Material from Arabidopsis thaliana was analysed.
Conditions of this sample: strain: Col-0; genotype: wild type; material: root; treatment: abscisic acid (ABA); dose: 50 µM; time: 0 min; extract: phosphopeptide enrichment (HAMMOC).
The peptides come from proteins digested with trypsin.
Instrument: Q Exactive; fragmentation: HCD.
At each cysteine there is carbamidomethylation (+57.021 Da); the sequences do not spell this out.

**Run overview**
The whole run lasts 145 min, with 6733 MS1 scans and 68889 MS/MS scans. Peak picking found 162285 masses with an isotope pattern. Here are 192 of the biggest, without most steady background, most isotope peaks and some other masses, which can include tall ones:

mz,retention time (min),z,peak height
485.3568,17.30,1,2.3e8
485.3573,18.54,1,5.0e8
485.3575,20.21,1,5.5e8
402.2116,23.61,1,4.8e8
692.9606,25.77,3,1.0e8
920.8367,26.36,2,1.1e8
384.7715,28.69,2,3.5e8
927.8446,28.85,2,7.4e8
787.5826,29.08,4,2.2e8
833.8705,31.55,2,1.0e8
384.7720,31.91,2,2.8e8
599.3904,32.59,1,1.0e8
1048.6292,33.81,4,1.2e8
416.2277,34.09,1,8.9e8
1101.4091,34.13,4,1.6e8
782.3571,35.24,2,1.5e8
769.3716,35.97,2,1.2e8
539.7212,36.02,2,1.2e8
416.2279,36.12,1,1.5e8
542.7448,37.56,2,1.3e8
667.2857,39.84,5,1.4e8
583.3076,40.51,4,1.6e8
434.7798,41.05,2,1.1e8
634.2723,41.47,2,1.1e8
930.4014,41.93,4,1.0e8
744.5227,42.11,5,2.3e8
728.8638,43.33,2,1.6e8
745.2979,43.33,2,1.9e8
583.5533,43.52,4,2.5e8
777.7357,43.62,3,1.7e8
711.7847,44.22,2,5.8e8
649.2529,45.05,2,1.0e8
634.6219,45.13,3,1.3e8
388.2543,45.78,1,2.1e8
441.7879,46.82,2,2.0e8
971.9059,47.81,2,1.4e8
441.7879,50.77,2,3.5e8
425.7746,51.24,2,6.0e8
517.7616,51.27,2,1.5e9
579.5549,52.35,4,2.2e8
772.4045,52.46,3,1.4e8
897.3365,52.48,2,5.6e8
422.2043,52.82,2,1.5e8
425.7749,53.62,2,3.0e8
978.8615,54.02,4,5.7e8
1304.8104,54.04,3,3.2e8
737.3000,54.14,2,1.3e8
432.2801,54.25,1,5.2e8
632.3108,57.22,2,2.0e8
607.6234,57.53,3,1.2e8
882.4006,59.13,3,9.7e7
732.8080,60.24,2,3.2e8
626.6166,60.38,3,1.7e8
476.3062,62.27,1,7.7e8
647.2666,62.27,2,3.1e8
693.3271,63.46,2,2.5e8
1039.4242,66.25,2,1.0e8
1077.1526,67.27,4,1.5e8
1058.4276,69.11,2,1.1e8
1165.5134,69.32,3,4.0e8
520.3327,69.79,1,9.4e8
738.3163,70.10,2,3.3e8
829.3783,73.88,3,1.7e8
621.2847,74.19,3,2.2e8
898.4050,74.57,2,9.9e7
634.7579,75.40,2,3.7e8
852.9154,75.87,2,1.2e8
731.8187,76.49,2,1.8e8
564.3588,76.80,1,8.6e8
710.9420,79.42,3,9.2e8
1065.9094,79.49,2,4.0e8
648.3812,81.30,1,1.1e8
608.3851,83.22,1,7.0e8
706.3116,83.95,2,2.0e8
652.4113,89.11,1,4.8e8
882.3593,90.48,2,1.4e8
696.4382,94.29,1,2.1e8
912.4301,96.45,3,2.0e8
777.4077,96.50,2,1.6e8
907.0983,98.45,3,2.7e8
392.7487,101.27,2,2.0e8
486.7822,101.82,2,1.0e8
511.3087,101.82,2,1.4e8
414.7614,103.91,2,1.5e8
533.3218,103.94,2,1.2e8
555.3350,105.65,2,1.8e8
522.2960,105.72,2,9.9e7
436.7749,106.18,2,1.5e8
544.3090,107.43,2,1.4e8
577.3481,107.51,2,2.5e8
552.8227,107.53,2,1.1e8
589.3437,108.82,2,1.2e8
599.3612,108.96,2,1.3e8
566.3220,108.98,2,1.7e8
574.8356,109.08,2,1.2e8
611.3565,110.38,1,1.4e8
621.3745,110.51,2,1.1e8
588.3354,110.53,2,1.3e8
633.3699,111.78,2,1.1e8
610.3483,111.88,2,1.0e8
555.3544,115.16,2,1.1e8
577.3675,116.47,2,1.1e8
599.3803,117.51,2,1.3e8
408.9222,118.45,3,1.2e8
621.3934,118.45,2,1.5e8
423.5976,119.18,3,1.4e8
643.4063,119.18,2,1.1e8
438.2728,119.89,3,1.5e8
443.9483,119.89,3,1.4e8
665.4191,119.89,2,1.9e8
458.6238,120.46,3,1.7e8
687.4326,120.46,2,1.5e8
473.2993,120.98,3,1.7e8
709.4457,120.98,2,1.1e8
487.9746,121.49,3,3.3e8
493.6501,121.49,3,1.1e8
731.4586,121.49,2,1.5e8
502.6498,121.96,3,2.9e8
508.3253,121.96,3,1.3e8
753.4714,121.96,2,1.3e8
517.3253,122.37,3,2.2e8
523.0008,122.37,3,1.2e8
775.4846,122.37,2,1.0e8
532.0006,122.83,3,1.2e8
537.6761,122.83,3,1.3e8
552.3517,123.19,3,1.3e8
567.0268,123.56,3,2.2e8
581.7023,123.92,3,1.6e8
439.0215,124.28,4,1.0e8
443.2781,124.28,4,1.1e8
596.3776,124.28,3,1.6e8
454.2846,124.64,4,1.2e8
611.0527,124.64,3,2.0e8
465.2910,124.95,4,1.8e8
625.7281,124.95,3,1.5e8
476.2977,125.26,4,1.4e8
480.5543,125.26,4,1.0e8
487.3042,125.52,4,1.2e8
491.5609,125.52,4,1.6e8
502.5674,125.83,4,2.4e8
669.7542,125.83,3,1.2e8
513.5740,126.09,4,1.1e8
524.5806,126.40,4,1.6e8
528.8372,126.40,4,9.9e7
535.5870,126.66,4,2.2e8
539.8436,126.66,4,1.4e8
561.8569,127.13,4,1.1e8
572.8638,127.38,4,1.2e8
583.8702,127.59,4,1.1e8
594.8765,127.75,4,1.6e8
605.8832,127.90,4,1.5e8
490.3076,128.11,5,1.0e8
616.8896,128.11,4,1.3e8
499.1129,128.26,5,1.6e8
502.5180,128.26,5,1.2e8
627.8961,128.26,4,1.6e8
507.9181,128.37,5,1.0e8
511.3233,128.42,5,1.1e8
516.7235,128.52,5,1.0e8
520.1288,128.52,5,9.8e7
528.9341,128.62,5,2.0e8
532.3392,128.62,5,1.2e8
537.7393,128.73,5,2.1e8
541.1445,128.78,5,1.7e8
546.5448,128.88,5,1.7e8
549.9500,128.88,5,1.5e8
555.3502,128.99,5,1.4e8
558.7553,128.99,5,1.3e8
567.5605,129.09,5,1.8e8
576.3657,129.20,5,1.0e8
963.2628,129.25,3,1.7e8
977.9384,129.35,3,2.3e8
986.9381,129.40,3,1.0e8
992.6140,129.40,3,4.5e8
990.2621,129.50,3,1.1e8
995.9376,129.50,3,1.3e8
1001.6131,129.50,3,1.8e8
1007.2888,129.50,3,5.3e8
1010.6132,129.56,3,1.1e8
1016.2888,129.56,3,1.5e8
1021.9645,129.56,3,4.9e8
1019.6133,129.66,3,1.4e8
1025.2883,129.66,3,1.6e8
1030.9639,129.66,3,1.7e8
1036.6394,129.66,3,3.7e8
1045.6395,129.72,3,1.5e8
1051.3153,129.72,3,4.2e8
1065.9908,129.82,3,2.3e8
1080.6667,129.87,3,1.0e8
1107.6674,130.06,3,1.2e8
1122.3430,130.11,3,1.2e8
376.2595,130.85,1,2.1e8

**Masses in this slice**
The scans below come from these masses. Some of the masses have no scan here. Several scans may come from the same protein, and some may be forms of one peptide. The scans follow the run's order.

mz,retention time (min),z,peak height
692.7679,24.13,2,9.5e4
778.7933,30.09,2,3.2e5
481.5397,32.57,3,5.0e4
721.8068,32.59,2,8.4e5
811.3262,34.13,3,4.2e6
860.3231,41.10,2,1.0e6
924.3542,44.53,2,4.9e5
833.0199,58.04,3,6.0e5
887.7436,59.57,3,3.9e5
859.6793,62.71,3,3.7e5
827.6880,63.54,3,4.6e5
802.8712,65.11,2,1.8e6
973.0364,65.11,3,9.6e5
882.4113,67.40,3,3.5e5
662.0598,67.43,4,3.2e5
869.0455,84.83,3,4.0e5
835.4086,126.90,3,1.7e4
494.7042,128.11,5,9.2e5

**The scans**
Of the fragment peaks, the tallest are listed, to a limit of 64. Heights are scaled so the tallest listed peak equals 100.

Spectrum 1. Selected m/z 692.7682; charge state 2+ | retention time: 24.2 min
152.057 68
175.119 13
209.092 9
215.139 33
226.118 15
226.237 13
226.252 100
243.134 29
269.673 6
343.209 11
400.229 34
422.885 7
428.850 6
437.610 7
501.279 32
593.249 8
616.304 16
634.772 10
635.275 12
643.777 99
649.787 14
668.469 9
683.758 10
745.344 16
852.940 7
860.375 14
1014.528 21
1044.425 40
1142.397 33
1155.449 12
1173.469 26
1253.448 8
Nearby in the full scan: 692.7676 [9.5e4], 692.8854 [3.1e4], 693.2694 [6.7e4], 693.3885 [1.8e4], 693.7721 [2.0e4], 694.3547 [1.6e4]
Assignment: IES(ph)DDEDTGPAR
ID confidence: 99%
Source protein: Ribonuclease TUDOR 1 (TSN1, Q8VZG7)
Fragment ions: 175.119 [y1]; 343.209 [y3]; 400.229 [y4]; 501.279 [y5]; 616.304 [y6]; 745.344 [y7]; 860.375 [y8]; 1142.397 [y10]; 243.134 [b2]; 1044.425 [y10-H3PO4]; 1173.469 [y11-H3PO4]; 215.139 [a2]; 643.777 [parent-H3PO4++]; 683.758 [parent-H2O++]; 226.118 [internal-GPA]

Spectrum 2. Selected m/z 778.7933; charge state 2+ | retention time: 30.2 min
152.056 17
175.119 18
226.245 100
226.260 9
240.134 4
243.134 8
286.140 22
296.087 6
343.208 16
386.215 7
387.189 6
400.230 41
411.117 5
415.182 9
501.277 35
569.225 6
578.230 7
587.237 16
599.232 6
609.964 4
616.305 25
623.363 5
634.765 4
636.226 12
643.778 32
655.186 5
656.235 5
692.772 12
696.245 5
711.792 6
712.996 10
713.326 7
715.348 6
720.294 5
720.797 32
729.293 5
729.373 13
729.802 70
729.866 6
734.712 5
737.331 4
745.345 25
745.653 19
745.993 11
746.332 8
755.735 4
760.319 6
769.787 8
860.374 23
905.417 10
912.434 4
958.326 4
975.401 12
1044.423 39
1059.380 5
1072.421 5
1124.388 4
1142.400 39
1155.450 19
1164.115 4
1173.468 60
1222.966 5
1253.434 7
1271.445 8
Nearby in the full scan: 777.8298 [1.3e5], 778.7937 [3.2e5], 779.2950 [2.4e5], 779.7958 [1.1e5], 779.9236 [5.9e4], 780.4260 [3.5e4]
Compared with scan 1, this peptide measures about 172.05 Da heavier. Recurring here: scan 1's y1, y3, y4, y5, y6, y7, y8 and y10. Moved by the same mass: that scan's b2 to 415.182 (b4 here).
Assignment: GDIES(ph)DDEDTGPAR
ID confidence: 99%
Source protein: Ribonuclease TUDOR 1 (TSN1, Q8VZG7)
Fragment ions: 175.119 [y1]; 343.208 [y3]; 400.230 [y4]; 501.277 [y5]; 616.305 [y6]; 745.345 [y7]; 860.374 [y8]; 975.401 [y9]; 1142.400 [y10]; 1271.445 [y11]; 636.226 [y11++]; 692.772 [y12++]; 286.140 [b3]; 415.182 [b4]; 1044.423 [y10-H3PO4]; 1124.388 [y10-H2O]; 1173.468 [y11-H3PO4]; 1253.434 [y11-H2O]; 587.237 [y11-H3PO4++]; 643.778 [y12-H3PO4++]; 599.232 [b6-H3PO4]; 958.326 [b9-H3PO4]; 1059.380 [b10-H3PO4]; 387.189 [a4]; 729.802 [parent-H3PO4++]; 769.787 [parent-H2O++]; 243.134 [internal-IE]

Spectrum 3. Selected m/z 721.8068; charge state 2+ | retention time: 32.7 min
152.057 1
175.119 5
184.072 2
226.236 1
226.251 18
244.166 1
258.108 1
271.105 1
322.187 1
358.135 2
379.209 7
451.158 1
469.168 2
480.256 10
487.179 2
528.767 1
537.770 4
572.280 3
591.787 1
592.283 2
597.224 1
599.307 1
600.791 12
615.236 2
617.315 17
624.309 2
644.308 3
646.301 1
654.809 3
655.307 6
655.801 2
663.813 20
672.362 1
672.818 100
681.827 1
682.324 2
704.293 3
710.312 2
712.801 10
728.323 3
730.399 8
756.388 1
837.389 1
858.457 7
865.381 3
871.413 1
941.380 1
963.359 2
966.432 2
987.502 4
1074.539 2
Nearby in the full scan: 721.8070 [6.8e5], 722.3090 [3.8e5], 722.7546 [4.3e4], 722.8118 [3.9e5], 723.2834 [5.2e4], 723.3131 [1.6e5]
Assignment: GSGS(ph)SEQLHTGFR
ID confidence: 95%
Close rivals: GSGSS(ph)EQLHTGFR, probability 5%
Source protein: Protein phosphatase 2C 29 (PLL1, O82302)
Fragment ions under the best match: 175.119 [y1]; 322.187 [y2]; 379.209 [y3]; 480.256 [y4]; 617.315 [y5]; 730.399 [y6]; 858.457 [y7]; 987.502 [y8]; 1074.539 [y9]; 537.770 [y9++]; 963.359 [b9]; 599.307 [y5-H2O]; 528.767 [y9-H2O++]; 572.280 [y10-H3PO4++]; 600.791 [y11-H3PO4++]; 644.308 [y12-H3PO4++]; 184.072 [b3-H2O]; 271.105 [b4-H3PO4]; 358.135 [b5-H3PO4]; 487.179 [b6-H3PO4]; 615.236 [b7-H3PO4]; 728.323 [b8-H3PO4]; 865.381 [b9-H3PO4]; 966.432 [b10-H3PO4]; 672.818 [parent-H3PO4++]; 712.801 [parent-H2O++]; 258.108 [internal-EQ]

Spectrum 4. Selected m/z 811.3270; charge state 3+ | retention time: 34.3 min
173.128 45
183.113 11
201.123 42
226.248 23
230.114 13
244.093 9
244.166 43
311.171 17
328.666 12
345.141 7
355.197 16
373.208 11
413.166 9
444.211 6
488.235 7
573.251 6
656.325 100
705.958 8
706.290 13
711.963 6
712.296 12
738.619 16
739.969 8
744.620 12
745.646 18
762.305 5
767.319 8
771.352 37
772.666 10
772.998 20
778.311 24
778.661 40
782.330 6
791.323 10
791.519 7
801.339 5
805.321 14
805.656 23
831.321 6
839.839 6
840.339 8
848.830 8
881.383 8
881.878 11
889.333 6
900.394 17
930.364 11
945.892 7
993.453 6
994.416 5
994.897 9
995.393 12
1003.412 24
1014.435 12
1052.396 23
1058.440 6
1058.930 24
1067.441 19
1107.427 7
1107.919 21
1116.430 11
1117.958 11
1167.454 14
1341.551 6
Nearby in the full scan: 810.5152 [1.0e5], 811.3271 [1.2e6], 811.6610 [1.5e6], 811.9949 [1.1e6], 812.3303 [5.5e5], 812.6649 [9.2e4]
Assignment: VTQDEYKEES(ph)ENEDPADEPK
ID confidence: 99%
Source protein: U11/U12 small nuclear ribonucleoprotein 65 kDa protein (SNRNP65, Q8RWV8)
Fragment ions: 244.166 [y2]; 373.208 [y3]; 488.235 [y4]; 656.325 [y6]; 328.666 [y6++]; 771.352 [y7]; 900.394 [y8]; 1014.435 [y9]; 848.830 [y14++]; 930.364 [y15++]; 1052.396 [y17++]; 1116.430 [y18++]; 744.620 [y18+++]; 201.123 [b2]; 444.211 [b4]; 573.251 [b5]; 993.453 [b8]; 831.321 [b13++]; 355.197 [y3-H2O]; 1341.551 [y12-H3PO4]; 881.383 [y15-H3PO4++]; 945.892 [y16-H3PO4++]; 1003.412 [y17-H3PO4++]; 1067.441 [y18-H3PO4++]; 1107.427 [y18-H2O++]; 1107.919 [y18-NH3++]; 1117.958 [y19-H3PO4++]; 183.113 [b2-H2O]; 311.171 [b3-H2O]; 782.330 [b13-H3PO4++]; 839.839 [b14-H3PO4++]; 173.128 [a2]; 778.661 [parent-H3PO4+++]; 805.321 [parent-H2O+++]; 805.656 [parent-NH3+++]; 230.114 [internal-TQ]; 244.093 [internal-QD]; 345.141 [internal-TQD]; 413.166 [internal-EDPA]; 840.339 [b14-H3PO4++ isotope]; 881.878 [y15-H3PO4++ isotope]

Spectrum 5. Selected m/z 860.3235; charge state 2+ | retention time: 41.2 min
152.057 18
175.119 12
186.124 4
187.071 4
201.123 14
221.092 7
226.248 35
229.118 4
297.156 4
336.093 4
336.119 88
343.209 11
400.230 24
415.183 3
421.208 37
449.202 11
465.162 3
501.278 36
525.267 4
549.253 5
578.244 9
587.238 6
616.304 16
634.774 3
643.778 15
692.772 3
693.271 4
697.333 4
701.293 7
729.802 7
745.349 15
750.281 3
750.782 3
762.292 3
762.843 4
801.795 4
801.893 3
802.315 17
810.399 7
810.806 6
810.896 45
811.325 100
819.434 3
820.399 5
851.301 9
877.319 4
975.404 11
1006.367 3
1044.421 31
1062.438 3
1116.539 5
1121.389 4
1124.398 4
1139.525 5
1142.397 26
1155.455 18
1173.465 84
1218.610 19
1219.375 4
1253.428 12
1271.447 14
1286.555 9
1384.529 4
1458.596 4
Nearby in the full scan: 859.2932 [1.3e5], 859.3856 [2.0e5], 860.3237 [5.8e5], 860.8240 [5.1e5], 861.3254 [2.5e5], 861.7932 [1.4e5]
Relative to scan 2, this peptide measures about 163.06 Da heavier. Recurring here: scan 2's y4, y5, y6, y7, y9, y10, y11 and y12++. Shifted by that mass: that scan's b3 to 449.202 (b4 here), b4 to 578.244 (b5 here).
Assignment: YGDIES(ph)DDEDTGPAR
ID confidence: 99%
Source protein: Ribonuclease TUDOR 1 (TSN1, Q8VZG7)
Fragment ions: 175.119 [y1]; 343.209 [y3]; 400.230 [y4]; 501.278 [y5]; 616.304 [y6]; 745.349 [y7]; 975.404 [y9]; 1142.397 [y10]; 1271.447 [y11]; 1384.529 [y12]; 692.772 [y12++]; 750.281 [y13++]; 221.092 [b2]; 336.119 [b3]; 449.202 [b4]; 578.244 [b5]; 1219.375 [b10]; 1044.421 [y10-H3PO4]; 1124.398 [y10-H2O]; 1173.465 [y11-H3PO4]; 1253.428 [y11-H2O]; 587.238 [y11-H3PO4++]; 1286.555 [y12-H3PO4]; 643.778 [y12-H3PO4++]; 701.293 [y13-H3PO4++]; 1458.596 [y14-H3PO4]; 729.802 [y14-H3PO4++]; 762.292 [b7-H3PO4]; 877.319 [b8-H3PO4]; 1006.367 [b9-H3PO4]; 1121.389 [b10-H3PO4]; 421.208 [a4]; 201.123 [internal-DI-CO]; 229.118 [internal-DI]; 415.183 [internal-GDIE]; 693.271 [y12++ isotope]; 750.782 [y13++ isotope]

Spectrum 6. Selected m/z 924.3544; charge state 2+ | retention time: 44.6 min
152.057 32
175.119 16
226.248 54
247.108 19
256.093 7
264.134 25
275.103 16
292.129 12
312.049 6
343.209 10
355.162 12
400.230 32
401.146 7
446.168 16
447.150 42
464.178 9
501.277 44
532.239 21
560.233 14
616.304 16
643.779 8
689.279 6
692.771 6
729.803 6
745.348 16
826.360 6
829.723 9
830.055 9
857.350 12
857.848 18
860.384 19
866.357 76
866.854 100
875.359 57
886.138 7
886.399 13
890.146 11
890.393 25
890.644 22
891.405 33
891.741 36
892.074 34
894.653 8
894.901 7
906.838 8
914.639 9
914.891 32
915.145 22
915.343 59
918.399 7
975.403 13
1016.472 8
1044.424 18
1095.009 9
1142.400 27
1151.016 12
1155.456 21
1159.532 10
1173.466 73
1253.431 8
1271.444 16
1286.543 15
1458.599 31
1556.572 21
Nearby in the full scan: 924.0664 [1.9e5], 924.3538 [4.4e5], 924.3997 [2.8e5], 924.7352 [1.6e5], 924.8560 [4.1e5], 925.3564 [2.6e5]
Compared with scan 5, the neutral mass is about 128.06 Da heavier. Recurring here: that scan's y4, y5, y6, y7, y9, y10, y11 and y12++. Shifted by that mass: scan 5's b3 to 464.178 (b4 here).
Assignment: QYGDIES(ph)DDEDTGPAR
ID confidence: 99%
Source protein: Ribonuclease TUDOR 1 (TSN1, Q8VZG7)
Fragment ions: 175.119 [y1]; 343.209 [y3]; 400.230 [y4]; 501.277 [y5]; 616.304 [y6]; 745.348 [y7]; 975.403 [y9]; 1142.400 [y10]; 1271.444 [y11]; 692.771 [y12++]; 1556.572 [y14]; 292.129 [b2]; 464.178 [b4]; 1044.424 [y10-H3PO4]; 1173.466 [y11-H3PO4]; 1253.431 [y11-H2O]; 1286.543 [y12-H3PO4]; 643.779 [y12-H3PO4++]; 1458.599 [y14-H3PO4]; 729.803 [y14-H3PO4++]; 275.103 [b2-NH3]; 446.168 [b4-H2O]; 447.150 [b4-NH3]; 560.233 [b5-NH3]; 689.279 [b6-NH3]; 264.134 [a2]; 875.359 [parent-H3PO4++]; 915.343 [parent-H2O++]

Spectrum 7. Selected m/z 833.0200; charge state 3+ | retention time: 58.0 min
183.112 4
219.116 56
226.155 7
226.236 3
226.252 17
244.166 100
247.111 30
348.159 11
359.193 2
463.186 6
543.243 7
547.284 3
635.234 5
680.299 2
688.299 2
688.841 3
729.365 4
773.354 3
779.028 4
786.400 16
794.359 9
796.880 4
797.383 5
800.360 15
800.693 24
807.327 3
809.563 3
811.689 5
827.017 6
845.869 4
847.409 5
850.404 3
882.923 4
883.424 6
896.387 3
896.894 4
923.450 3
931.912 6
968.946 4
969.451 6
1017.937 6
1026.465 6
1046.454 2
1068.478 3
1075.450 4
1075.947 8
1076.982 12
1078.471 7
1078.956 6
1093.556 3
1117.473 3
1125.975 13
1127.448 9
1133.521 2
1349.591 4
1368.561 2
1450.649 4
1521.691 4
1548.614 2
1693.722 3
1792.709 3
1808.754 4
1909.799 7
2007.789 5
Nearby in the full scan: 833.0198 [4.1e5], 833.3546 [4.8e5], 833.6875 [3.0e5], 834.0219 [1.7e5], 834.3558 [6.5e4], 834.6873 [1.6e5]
Assignment: M(ox)VTDGDATSEVS(ph)DGLHPSSGVDPK
ID confidence: 98%
Source protein: hypothetical protein (AT9943_LOCUS17649, A0A7G2F699)
Fragment ions: 244.166 [y2]; 359.193 [y3]; 786.400 [y8]; 923.450 [y9]; 1093.556 [y11]; 547.284 [y11++]; 688.299 [y13++]; 845.869 [y16++]; 896.387 [y17++]; 931.912 [y18++]; 1017.937 [y20++]; 1075.450 [y21++]; 1125.975 [y22++]; 247.111 [b2]; 348.159 [b3]; 463.186 [b4]; 635.234 [b6]; 807.327 [b8]; 1127.448 [b22++]; 226.155 [y2-H2O]; 688.841 [y14-H3PO4++]; 796.880 [y16-H3PO4++]; 847.409 [y17-H3PO4++]; 882.923 [y18-H3PO4++]; 968.946 [y20-H3PO4++]; 1026.465 [y21-H3PO4++]; 1076.982 [y22-H3PO4++]; 183.112 [b2-CH4SO]; 219.116 [a2]; 800.360 [parent-H3PO4+++]; 811.689 [parent-CH4SO+++]; 827.017 [parent-H2O+++]; 543.243 [internal-PSSGVD]; 797.383 [y16-H3PO4++ isotope]; 800.693 [parent-H3PO4+++ isotope]; 883.424 [y18-H3PO4++ isotope]; 896.894 [y17++ isotope]; 969.451 [y20-H3PO4++ isotope]; 1075.947 [y21++ isotope]

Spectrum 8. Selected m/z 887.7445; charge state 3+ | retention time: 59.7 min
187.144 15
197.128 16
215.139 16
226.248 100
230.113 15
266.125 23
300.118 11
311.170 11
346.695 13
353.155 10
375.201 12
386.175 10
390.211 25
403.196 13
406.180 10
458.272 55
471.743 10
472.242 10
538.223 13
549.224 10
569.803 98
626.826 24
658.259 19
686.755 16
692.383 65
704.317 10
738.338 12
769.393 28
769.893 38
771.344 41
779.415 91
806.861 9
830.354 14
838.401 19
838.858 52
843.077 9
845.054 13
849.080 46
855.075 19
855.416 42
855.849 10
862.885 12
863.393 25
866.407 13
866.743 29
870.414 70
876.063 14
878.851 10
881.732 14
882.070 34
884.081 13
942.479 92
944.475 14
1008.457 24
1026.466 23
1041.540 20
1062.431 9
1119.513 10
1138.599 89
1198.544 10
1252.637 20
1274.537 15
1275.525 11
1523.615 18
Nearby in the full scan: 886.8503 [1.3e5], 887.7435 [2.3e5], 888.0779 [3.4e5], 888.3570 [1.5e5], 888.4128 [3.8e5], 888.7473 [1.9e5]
Assignment: GAHSASM(ox)IVSS(ph)PSTNPVYSPHPSVR
ID confidence: 80%
Close rivals: GAHSASM(ox)IVS(ph)SPSTNPVYSPHPSVR, probability 15%
Source protein: hypothetical protein (AT9943_LOCUS17649, A0A7G2F699)
Fragment ions under the best match: 458.272 [y4]; 692.383 [y6]; 346.695 [y6++]; 779.415 [y7]; 390.211 [y7++]; 942.479 [y8]; 471.743 [y8++]; 1041.540 [y9]; 1138.599 [y10]; 569.803 [y10++]; 1252.637 [y11]; 626.826 [y11++]; 769.393 [y14++]; 1119.513 [y20++]; 1198.544 [y22++]; 845.054 [y23+++]; 266.125 [b3]; 353.155 [b4]; 658.259 [b7]; 771.344 [b8]; 386.175 [b8++]; 870.414 [b9]; 1523.615 [b15]; 406.180 [b5-H2O]; 1026.466 [b11-H3PO4]; 855.075 [parent-H3PO4+++]; 866.407 [parent-CH4SO+++]; 881.732 [parent-H2O+++]; 882.070 [parent-NH3+++]; 197.128 [internal-PV]; 311.170 [internal-NPV]; 472.242 [y8++ isotope]; 769.893 [y14++ isotope]; 855.416 [parent-H3PO4+++ isotope]; 866.743 [parent-CH4SO+++ isotope]

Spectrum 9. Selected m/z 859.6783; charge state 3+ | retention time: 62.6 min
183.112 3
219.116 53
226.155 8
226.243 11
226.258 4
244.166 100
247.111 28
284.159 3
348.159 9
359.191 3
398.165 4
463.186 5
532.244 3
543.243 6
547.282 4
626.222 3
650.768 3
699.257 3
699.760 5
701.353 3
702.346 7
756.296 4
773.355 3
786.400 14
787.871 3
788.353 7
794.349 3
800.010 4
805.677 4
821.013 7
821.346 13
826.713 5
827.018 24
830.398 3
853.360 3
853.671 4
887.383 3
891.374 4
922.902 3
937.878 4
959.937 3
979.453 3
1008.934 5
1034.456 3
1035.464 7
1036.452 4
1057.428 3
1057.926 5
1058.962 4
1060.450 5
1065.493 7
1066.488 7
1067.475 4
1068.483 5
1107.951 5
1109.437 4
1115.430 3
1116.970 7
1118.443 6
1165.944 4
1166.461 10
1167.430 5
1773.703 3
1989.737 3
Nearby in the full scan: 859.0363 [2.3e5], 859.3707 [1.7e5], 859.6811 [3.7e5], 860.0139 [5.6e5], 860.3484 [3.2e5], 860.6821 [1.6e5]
Assignment: M(ox)VTDGDATS(ph)EVS(ph)DGLHPSSGVDPK
ID confidence: 50%
Close rivals: M(ox)VTDGDAT(ph)SEVS(ph)DGLHPSSGVDPK, probability 25%; M(ox)VTDGDAT(ph)S(ph)EVSDGLHPSSGVDPK, probability 10%
Source protein: hypothetical protein (AT9943_LOCUS17649, A0A7G2F699)
Fragment ions under the best match: 244.166 [y2]; 359.191 [y3]; 786.400 [y8]; 547.282 [y11++]; 1057.926 [y20++]; 1115.430 [y21++]; 247.111 [b2]; 348.159 [b3]; 463.186 [b4]; 1167.430 [b22++]; 226.155 [y2-H2O]; 887.383 [y17-H3PO4++]; 922.902 [y18-H3PO4++]; 1008.934 [y20-H3PO4++]; 1116.970 [y22-H3PO4++]; 183.112 [b2-CH4SO]; 284.159 [b3-CH4SO]; 1118.443 [b22-H3PO4++]; 219.116 [a2]; 827.018 [parent-H3PO4+++]; 853.671 [parent-H2O+++]; 543.243 [internal-PSSGVD]

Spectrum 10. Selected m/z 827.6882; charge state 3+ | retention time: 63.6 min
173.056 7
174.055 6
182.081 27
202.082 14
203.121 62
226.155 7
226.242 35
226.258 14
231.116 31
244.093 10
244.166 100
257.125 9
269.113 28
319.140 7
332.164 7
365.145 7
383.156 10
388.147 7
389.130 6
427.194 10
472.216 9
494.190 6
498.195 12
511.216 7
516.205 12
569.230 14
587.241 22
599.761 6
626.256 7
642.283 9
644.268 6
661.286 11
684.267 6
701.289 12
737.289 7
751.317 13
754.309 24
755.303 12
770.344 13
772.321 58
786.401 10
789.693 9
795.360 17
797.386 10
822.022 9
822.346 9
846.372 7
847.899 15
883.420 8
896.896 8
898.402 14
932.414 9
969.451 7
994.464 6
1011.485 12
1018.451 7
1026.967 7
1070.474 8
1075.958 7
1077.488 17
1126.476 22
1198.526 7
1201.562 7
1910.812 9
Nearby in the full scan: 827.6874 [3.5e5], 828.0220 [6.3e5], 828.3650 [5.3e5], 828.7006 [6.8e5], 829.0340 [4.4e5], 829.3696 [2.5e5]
Assignment: MVTDGDATSEVS(ph)DGLHPSSGVDPK
ID confidence: 40%
Close rivals: MVTDGDATS(ph)EVSDGLHPSSGVDPK, probability 10%; MVTDGDAT(ph)SEVSDGLHPSSGVDPK, probability 5%
Source protein: hypothetical protein (AT9943_LOCUS17649, A0A7G2F699), if the peptide is right
Fragment ions under the best match: 244.166 [y2]; 786.401 [y8]; 231.116 [b2]; 332.164 [b3]; 226.155 [y2-H2O]; 1070.474 [b22-H3PO4++]; 203.121 [a2]; 822.022 [parent-NH3+++]; 244.093 [internal-GDA]; 389.130 [internal-TDGD]

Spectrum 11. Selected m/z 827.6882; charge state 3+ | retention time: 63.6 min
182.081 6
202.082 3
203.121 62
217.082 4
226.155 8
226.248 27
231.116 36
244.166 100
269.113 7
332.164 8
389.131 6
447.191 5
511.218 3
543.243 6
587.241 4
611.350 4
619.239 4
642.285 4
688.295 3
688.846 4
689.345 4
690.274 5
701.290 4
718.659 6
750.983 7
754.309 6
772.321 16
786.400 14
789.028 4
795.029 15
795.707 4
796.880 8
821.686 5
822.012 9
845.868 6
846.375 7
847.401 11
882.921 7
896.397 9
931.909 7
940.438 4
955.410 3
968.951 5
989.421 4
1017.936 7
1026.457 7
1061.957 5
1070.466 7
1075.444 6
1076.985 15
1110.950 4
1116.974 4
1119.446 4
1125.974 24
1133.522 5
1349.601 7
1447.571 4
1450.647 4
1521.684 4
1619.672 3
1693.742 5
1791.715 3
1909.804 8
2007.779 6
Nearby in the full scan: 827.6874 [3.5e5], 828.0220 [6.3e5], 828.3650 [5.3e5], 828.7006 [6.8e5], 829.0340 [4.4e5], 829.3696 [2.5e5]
Relative to scan 7, the neutral mass is about 16.00 Da lighter. The peaks in common include scan 7's y8, y13++, y16++, y17++, y18++, y20++, y21++ and y22++. Moved by the same mass, divided by the ion's charge: scan 7's b2 to 231.116, b3 to 332.164, b4 to 447.191, b6 to 619.239, b22++ to 1119.446.
Assignment: MVTDGDATSEVS(ph)DGLHPSSGVDPK
ID confidence: 98%
Source protein: hypothetical protein (AT9943_LOCUS17649, A0A7G2F699)
Fragment ions: 244.166 [y2]; 689.345 [y7]; 786.400 [y8]; 688.295 [y13++]; 845.868 [y16++]; 896.397 [y17++]; 931.909 [y18++]; 989.421 [y19++]; 1017.936 [y20++]; 1075.444 [y21++]; 1125.974 [y22++]; 750.983 [y22+++]; 231.116 [b2]; 332.164 [b3]; 447.191 [b4]; 619.239 [b6]; 690.274 [b7]; 1119.446 [b22++]; 226.155 [y2-H2O]; 688.846 [y14-H3PO4++]; 796.880 [y16-H3PO4++]; 847.401 [y17-H3PO4++]; 882.921 [y18-H3PO4++]; 940.438 [y19-H3PO4++]; 968.951 [y20-H3PO4++]; 1026.457 [y21-H3PO4++]; 1076.985 [y22-H3PO4++]; 1116.974 [y22-H2O++]; 1070.466 [b22-H3PO4++]; 203.121 [a2]; 795.029 [parent-H3PO4+++]; 821.686 [parent-H2O+++]; 822.012 [parent-NH3+++]; 217.082 [internal-TD]; 389.131 [internal-TDGD]; 543.243 [internal-PSSGVD]; 846.375 [y16++ isotope]

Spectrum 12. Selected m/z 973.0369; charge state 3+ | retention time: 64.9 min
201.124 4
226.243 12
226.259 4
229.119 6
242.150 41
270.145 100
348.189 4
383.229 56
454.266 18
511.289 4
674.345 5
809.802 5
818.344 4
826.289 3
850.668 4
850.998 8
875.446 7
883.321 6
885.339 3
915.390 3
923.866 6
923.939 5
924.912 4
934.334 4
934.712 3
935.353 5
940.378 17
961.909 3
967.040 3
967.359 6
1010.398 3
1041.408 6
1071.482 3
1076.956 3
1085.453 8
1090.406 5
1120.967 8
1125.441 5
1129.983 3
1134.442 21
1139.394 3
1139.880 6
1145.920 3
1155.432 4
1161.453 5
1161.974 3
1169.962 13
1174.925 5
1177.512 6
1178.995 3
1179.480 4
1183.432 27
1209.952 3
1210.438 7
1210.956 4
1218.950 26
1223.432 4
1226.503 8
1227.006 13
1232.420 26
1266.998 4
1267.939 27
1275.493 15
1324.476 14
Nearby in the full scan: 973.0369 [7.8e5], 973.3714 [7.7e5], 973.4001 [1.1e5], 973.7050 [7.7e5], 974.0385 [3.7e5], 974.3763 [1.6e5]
Assignment: unassigned

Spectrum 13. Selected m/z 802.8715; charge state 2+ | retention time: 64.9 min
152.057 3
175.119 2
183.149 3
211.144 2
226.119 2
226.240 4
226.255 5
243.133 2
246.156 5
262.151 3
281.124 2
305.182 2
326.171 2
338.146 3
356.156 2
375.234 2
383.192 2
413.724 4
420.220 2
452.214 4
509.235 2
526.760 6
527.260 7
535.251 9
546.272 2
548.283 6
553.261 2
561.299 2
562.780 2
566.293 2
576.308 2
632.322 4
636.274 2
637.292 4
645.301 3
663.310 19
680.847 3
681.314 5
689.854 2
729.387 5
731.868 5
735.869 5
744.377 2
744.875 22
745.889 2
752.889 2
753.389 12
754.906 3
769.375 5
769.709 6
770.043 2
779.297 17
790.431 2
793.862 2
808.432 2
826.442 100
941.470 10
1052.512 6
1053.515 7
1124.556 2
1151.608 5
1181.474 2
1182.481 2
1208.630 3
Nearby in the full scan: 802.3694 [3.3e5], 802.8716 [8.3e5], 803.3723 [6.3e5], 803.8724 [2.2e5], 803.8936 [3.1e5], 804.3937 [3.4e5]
Assignment: GATS(ph)GPLDPPAGEISR
ID confidence: 80%
Close rivals: GAT(ph)SGPLDPPAGEISR, probability 15%
Source protein: Protein phosphatase 2C 29 (PLL1, O82302)
Fragment ions under the best match: 175.119 [y1]; 262.151 [y2]; 375.234 [y3]; 561.299 [y5]; 729.387 [y7]; 826.442 [y8]; 413.724 [y8++]; 941.470 [y9]; 1151.608 [y11]; 576.308 [y11++]; 1208.630 [y12]; 779.297 [b8]; 808.432 [y8-H2O]; 689.854 [y14-H3PO4++]; 356.156 [b5-H3PO4]; 566.293 [b7-H3PO4]; 681.314 [b8-H3PO4]; 793.862 [parent-H2O++]; 183.149 [internal-PL-CO]; 211.144 [internal-PL]; 226.119 [internal-PAG]; 243.133 [internal-EI]; 326.171 [internal-PLD]; 383.192 [internal-GPLD]; 452.214 [internal-PPAGE]

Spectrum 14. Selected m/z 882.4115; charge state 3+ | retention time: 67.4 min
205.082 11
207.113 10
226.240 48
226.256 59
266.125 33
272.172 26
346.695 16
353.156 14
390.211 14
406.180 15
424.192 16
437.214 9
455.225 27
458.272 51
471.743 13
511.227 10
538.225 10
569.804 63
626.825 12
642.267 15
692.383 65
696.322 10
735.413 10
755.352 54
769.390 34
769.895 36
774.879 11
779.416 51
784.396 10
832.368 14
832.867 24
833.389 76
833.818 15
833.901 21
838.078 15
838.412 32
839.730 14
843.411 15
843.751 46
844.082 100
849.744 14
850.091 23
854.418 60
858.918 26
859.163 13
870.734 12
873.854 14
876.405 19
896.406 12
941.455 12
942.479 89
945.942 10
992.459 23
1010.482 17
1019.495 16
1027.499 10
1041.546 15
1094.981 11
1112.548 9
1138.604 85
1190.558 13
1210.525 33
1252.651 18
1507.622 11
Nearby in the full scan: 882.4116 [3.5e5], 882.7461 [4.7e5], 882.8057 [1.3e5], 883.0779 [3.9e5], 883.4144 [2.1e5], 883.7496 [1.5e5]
Assignment: GAHSASMIVSS(ph)PSTNPVYSPHPSVR
ID confidence: 95%
Source protein: hypothetical protein (AT9943_LOCUS17649, A0A7G2F699)
Fragment ions: 458.272 [y4]; 692.383 [y6]; 346.695 [y6++]; 779.416 [y7]; 390.211 [y7++]; 942.479 [y8]; 471.743 [y8++]; 1041.546 [y9]; 1138.604 [y10]; 569.804 [y10++]; 1252.651 [y11]; 626.825 [y11++]; 769.390 [y14++]; 896.406 [y16++]; 945.942 [y17++]; 1190.558 [y22++]; 839.730 [y23+++]; 266.125 [b3]; 353.156 [b4]; 424.192 [b5]; 511.227 [b6]; 642.267 [b7]; 755.352 [b8]; 854.418 [b9]; 941.455 [b10]; 1507.622 [b15]; 406.180 [b5-H2O]; 1010.482 [b11-H3PO4]; 849.744 [parent-H3PO4+++]; 876.405 [parent-H2O+++]; 769.895 [y14++ isotope]

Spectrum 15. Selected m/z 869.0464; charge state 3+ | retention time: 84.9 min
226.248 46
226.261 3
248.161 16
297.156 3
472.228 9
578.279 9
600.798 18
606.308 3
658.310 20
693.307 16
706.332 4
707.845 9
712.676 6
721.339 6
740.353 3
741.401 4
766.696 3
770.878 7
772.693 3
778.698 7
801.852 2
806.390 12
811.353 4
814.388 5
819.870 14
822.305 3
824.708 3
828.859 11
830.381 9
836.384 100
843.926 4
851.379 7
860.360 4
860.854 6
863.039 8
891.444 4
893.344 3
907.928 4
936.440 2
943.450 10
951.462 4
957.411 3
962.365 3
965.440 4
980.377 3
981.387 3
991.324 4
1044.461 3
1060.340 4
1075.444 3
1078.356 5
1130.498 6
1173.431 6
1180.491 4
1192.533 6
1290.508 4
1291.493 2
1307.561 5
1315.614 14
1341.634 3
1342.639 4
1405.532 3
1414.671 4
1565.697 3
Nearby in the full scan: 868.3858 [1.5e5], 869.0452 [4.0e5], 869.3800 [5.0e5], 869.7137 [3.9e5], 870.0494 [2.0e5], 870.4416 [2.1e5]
Assignment: unknown

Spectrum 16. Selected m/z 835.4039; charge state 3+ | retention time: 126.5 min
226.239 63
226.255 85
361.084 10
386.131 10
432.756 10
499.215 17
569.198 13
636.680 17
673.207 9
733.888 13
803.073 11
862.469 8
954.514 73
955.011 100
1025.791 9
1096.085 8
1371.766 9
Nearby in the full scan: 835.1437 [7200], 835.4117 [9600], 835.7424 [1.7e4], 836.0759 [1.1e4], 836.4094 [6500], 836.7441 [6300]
Assignment: unknown

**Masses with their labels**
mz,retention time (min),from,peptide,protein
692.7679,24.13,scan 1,IES(ph)DDEDTGPAR,TSN1
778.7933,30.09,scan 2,GDIES(ph)DDEDTGPAR,TSN1
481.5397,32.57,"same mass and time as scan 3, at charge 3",GSGS(ph)SEQLHTGFR (site uncertain),PLL1
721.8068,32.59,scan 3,GSGS(ph)SEQLHTGFR (site uncertain),PLL1
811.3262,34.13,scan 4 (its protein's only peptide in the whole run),VTQDEYKEES(ph)ENEDPADEPK,SNRNP65 (rests on one peptide)
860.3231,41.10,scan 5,YGDIES(ph)DDEDTGPAR,TSN1
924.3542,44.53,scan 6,QYGDIES(ph)DDEDTGPAR,TSN1
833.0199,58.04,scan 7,M(ox)VTDGDATSEVS(ph)DGLHPSSGVDPK,hypothetical protein (A0A7G2F699)
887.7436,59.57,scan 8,GAHSASM(ox)IVSS(ph)PSTNPVYSPHPSVR (site uncertain),hypothetical protein (A0A7G2F699)
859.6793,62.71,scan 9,M(ox)VTDGDATS(ph)EVS(ph)DGLHPSSGVDPK (site uncertain),hypothetical protein (A0A7G2F699)
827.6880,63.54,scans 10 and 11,MVTDGDATSEVS(ph)DGLHPSSGVDPK,hypothetical protein (A0A7G2F699)
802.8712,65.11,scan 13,GATS(ph)GPLDPPAGEISR (site uncertain),PLL1
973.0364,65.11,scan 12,no label,-
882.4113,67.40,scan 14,GAHSASMIVSS(ph)PSTNPVYSPHPSVR,hypothetical protein (A0A7G2F699)
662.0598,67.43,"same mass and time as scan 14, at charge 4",GAHSASMIVSS(ph)PSTNPVYSPHPSVR,hypothetical protein (A0A7G2F699)
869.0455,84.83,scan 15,no label,-
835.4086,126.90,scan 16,no label,-
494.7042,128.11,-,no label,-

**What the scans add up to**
- Scans 1, 2, 5 and 6: 4 peptides of Ribonuclease TUDOR 1 (TSN1, Q8VZG7). These scans cover residues 969-984 of its 991 residues.
- Scans 3 and 13: 2 peptides of Protein phosphatase 2C 29 (PLL1, O82302). These scans cover residues 88-100 and 175-190 of its 783 residues.
- Scans 7, 8, 9, 11 and 14: 2 peptides of hypothetical protein (AT9943_LOCUS17649, A0A7G2F699). These scans cover residues 1516-1540 and 2431-2454 of its 4268 residues. Scan 10 may belong here too.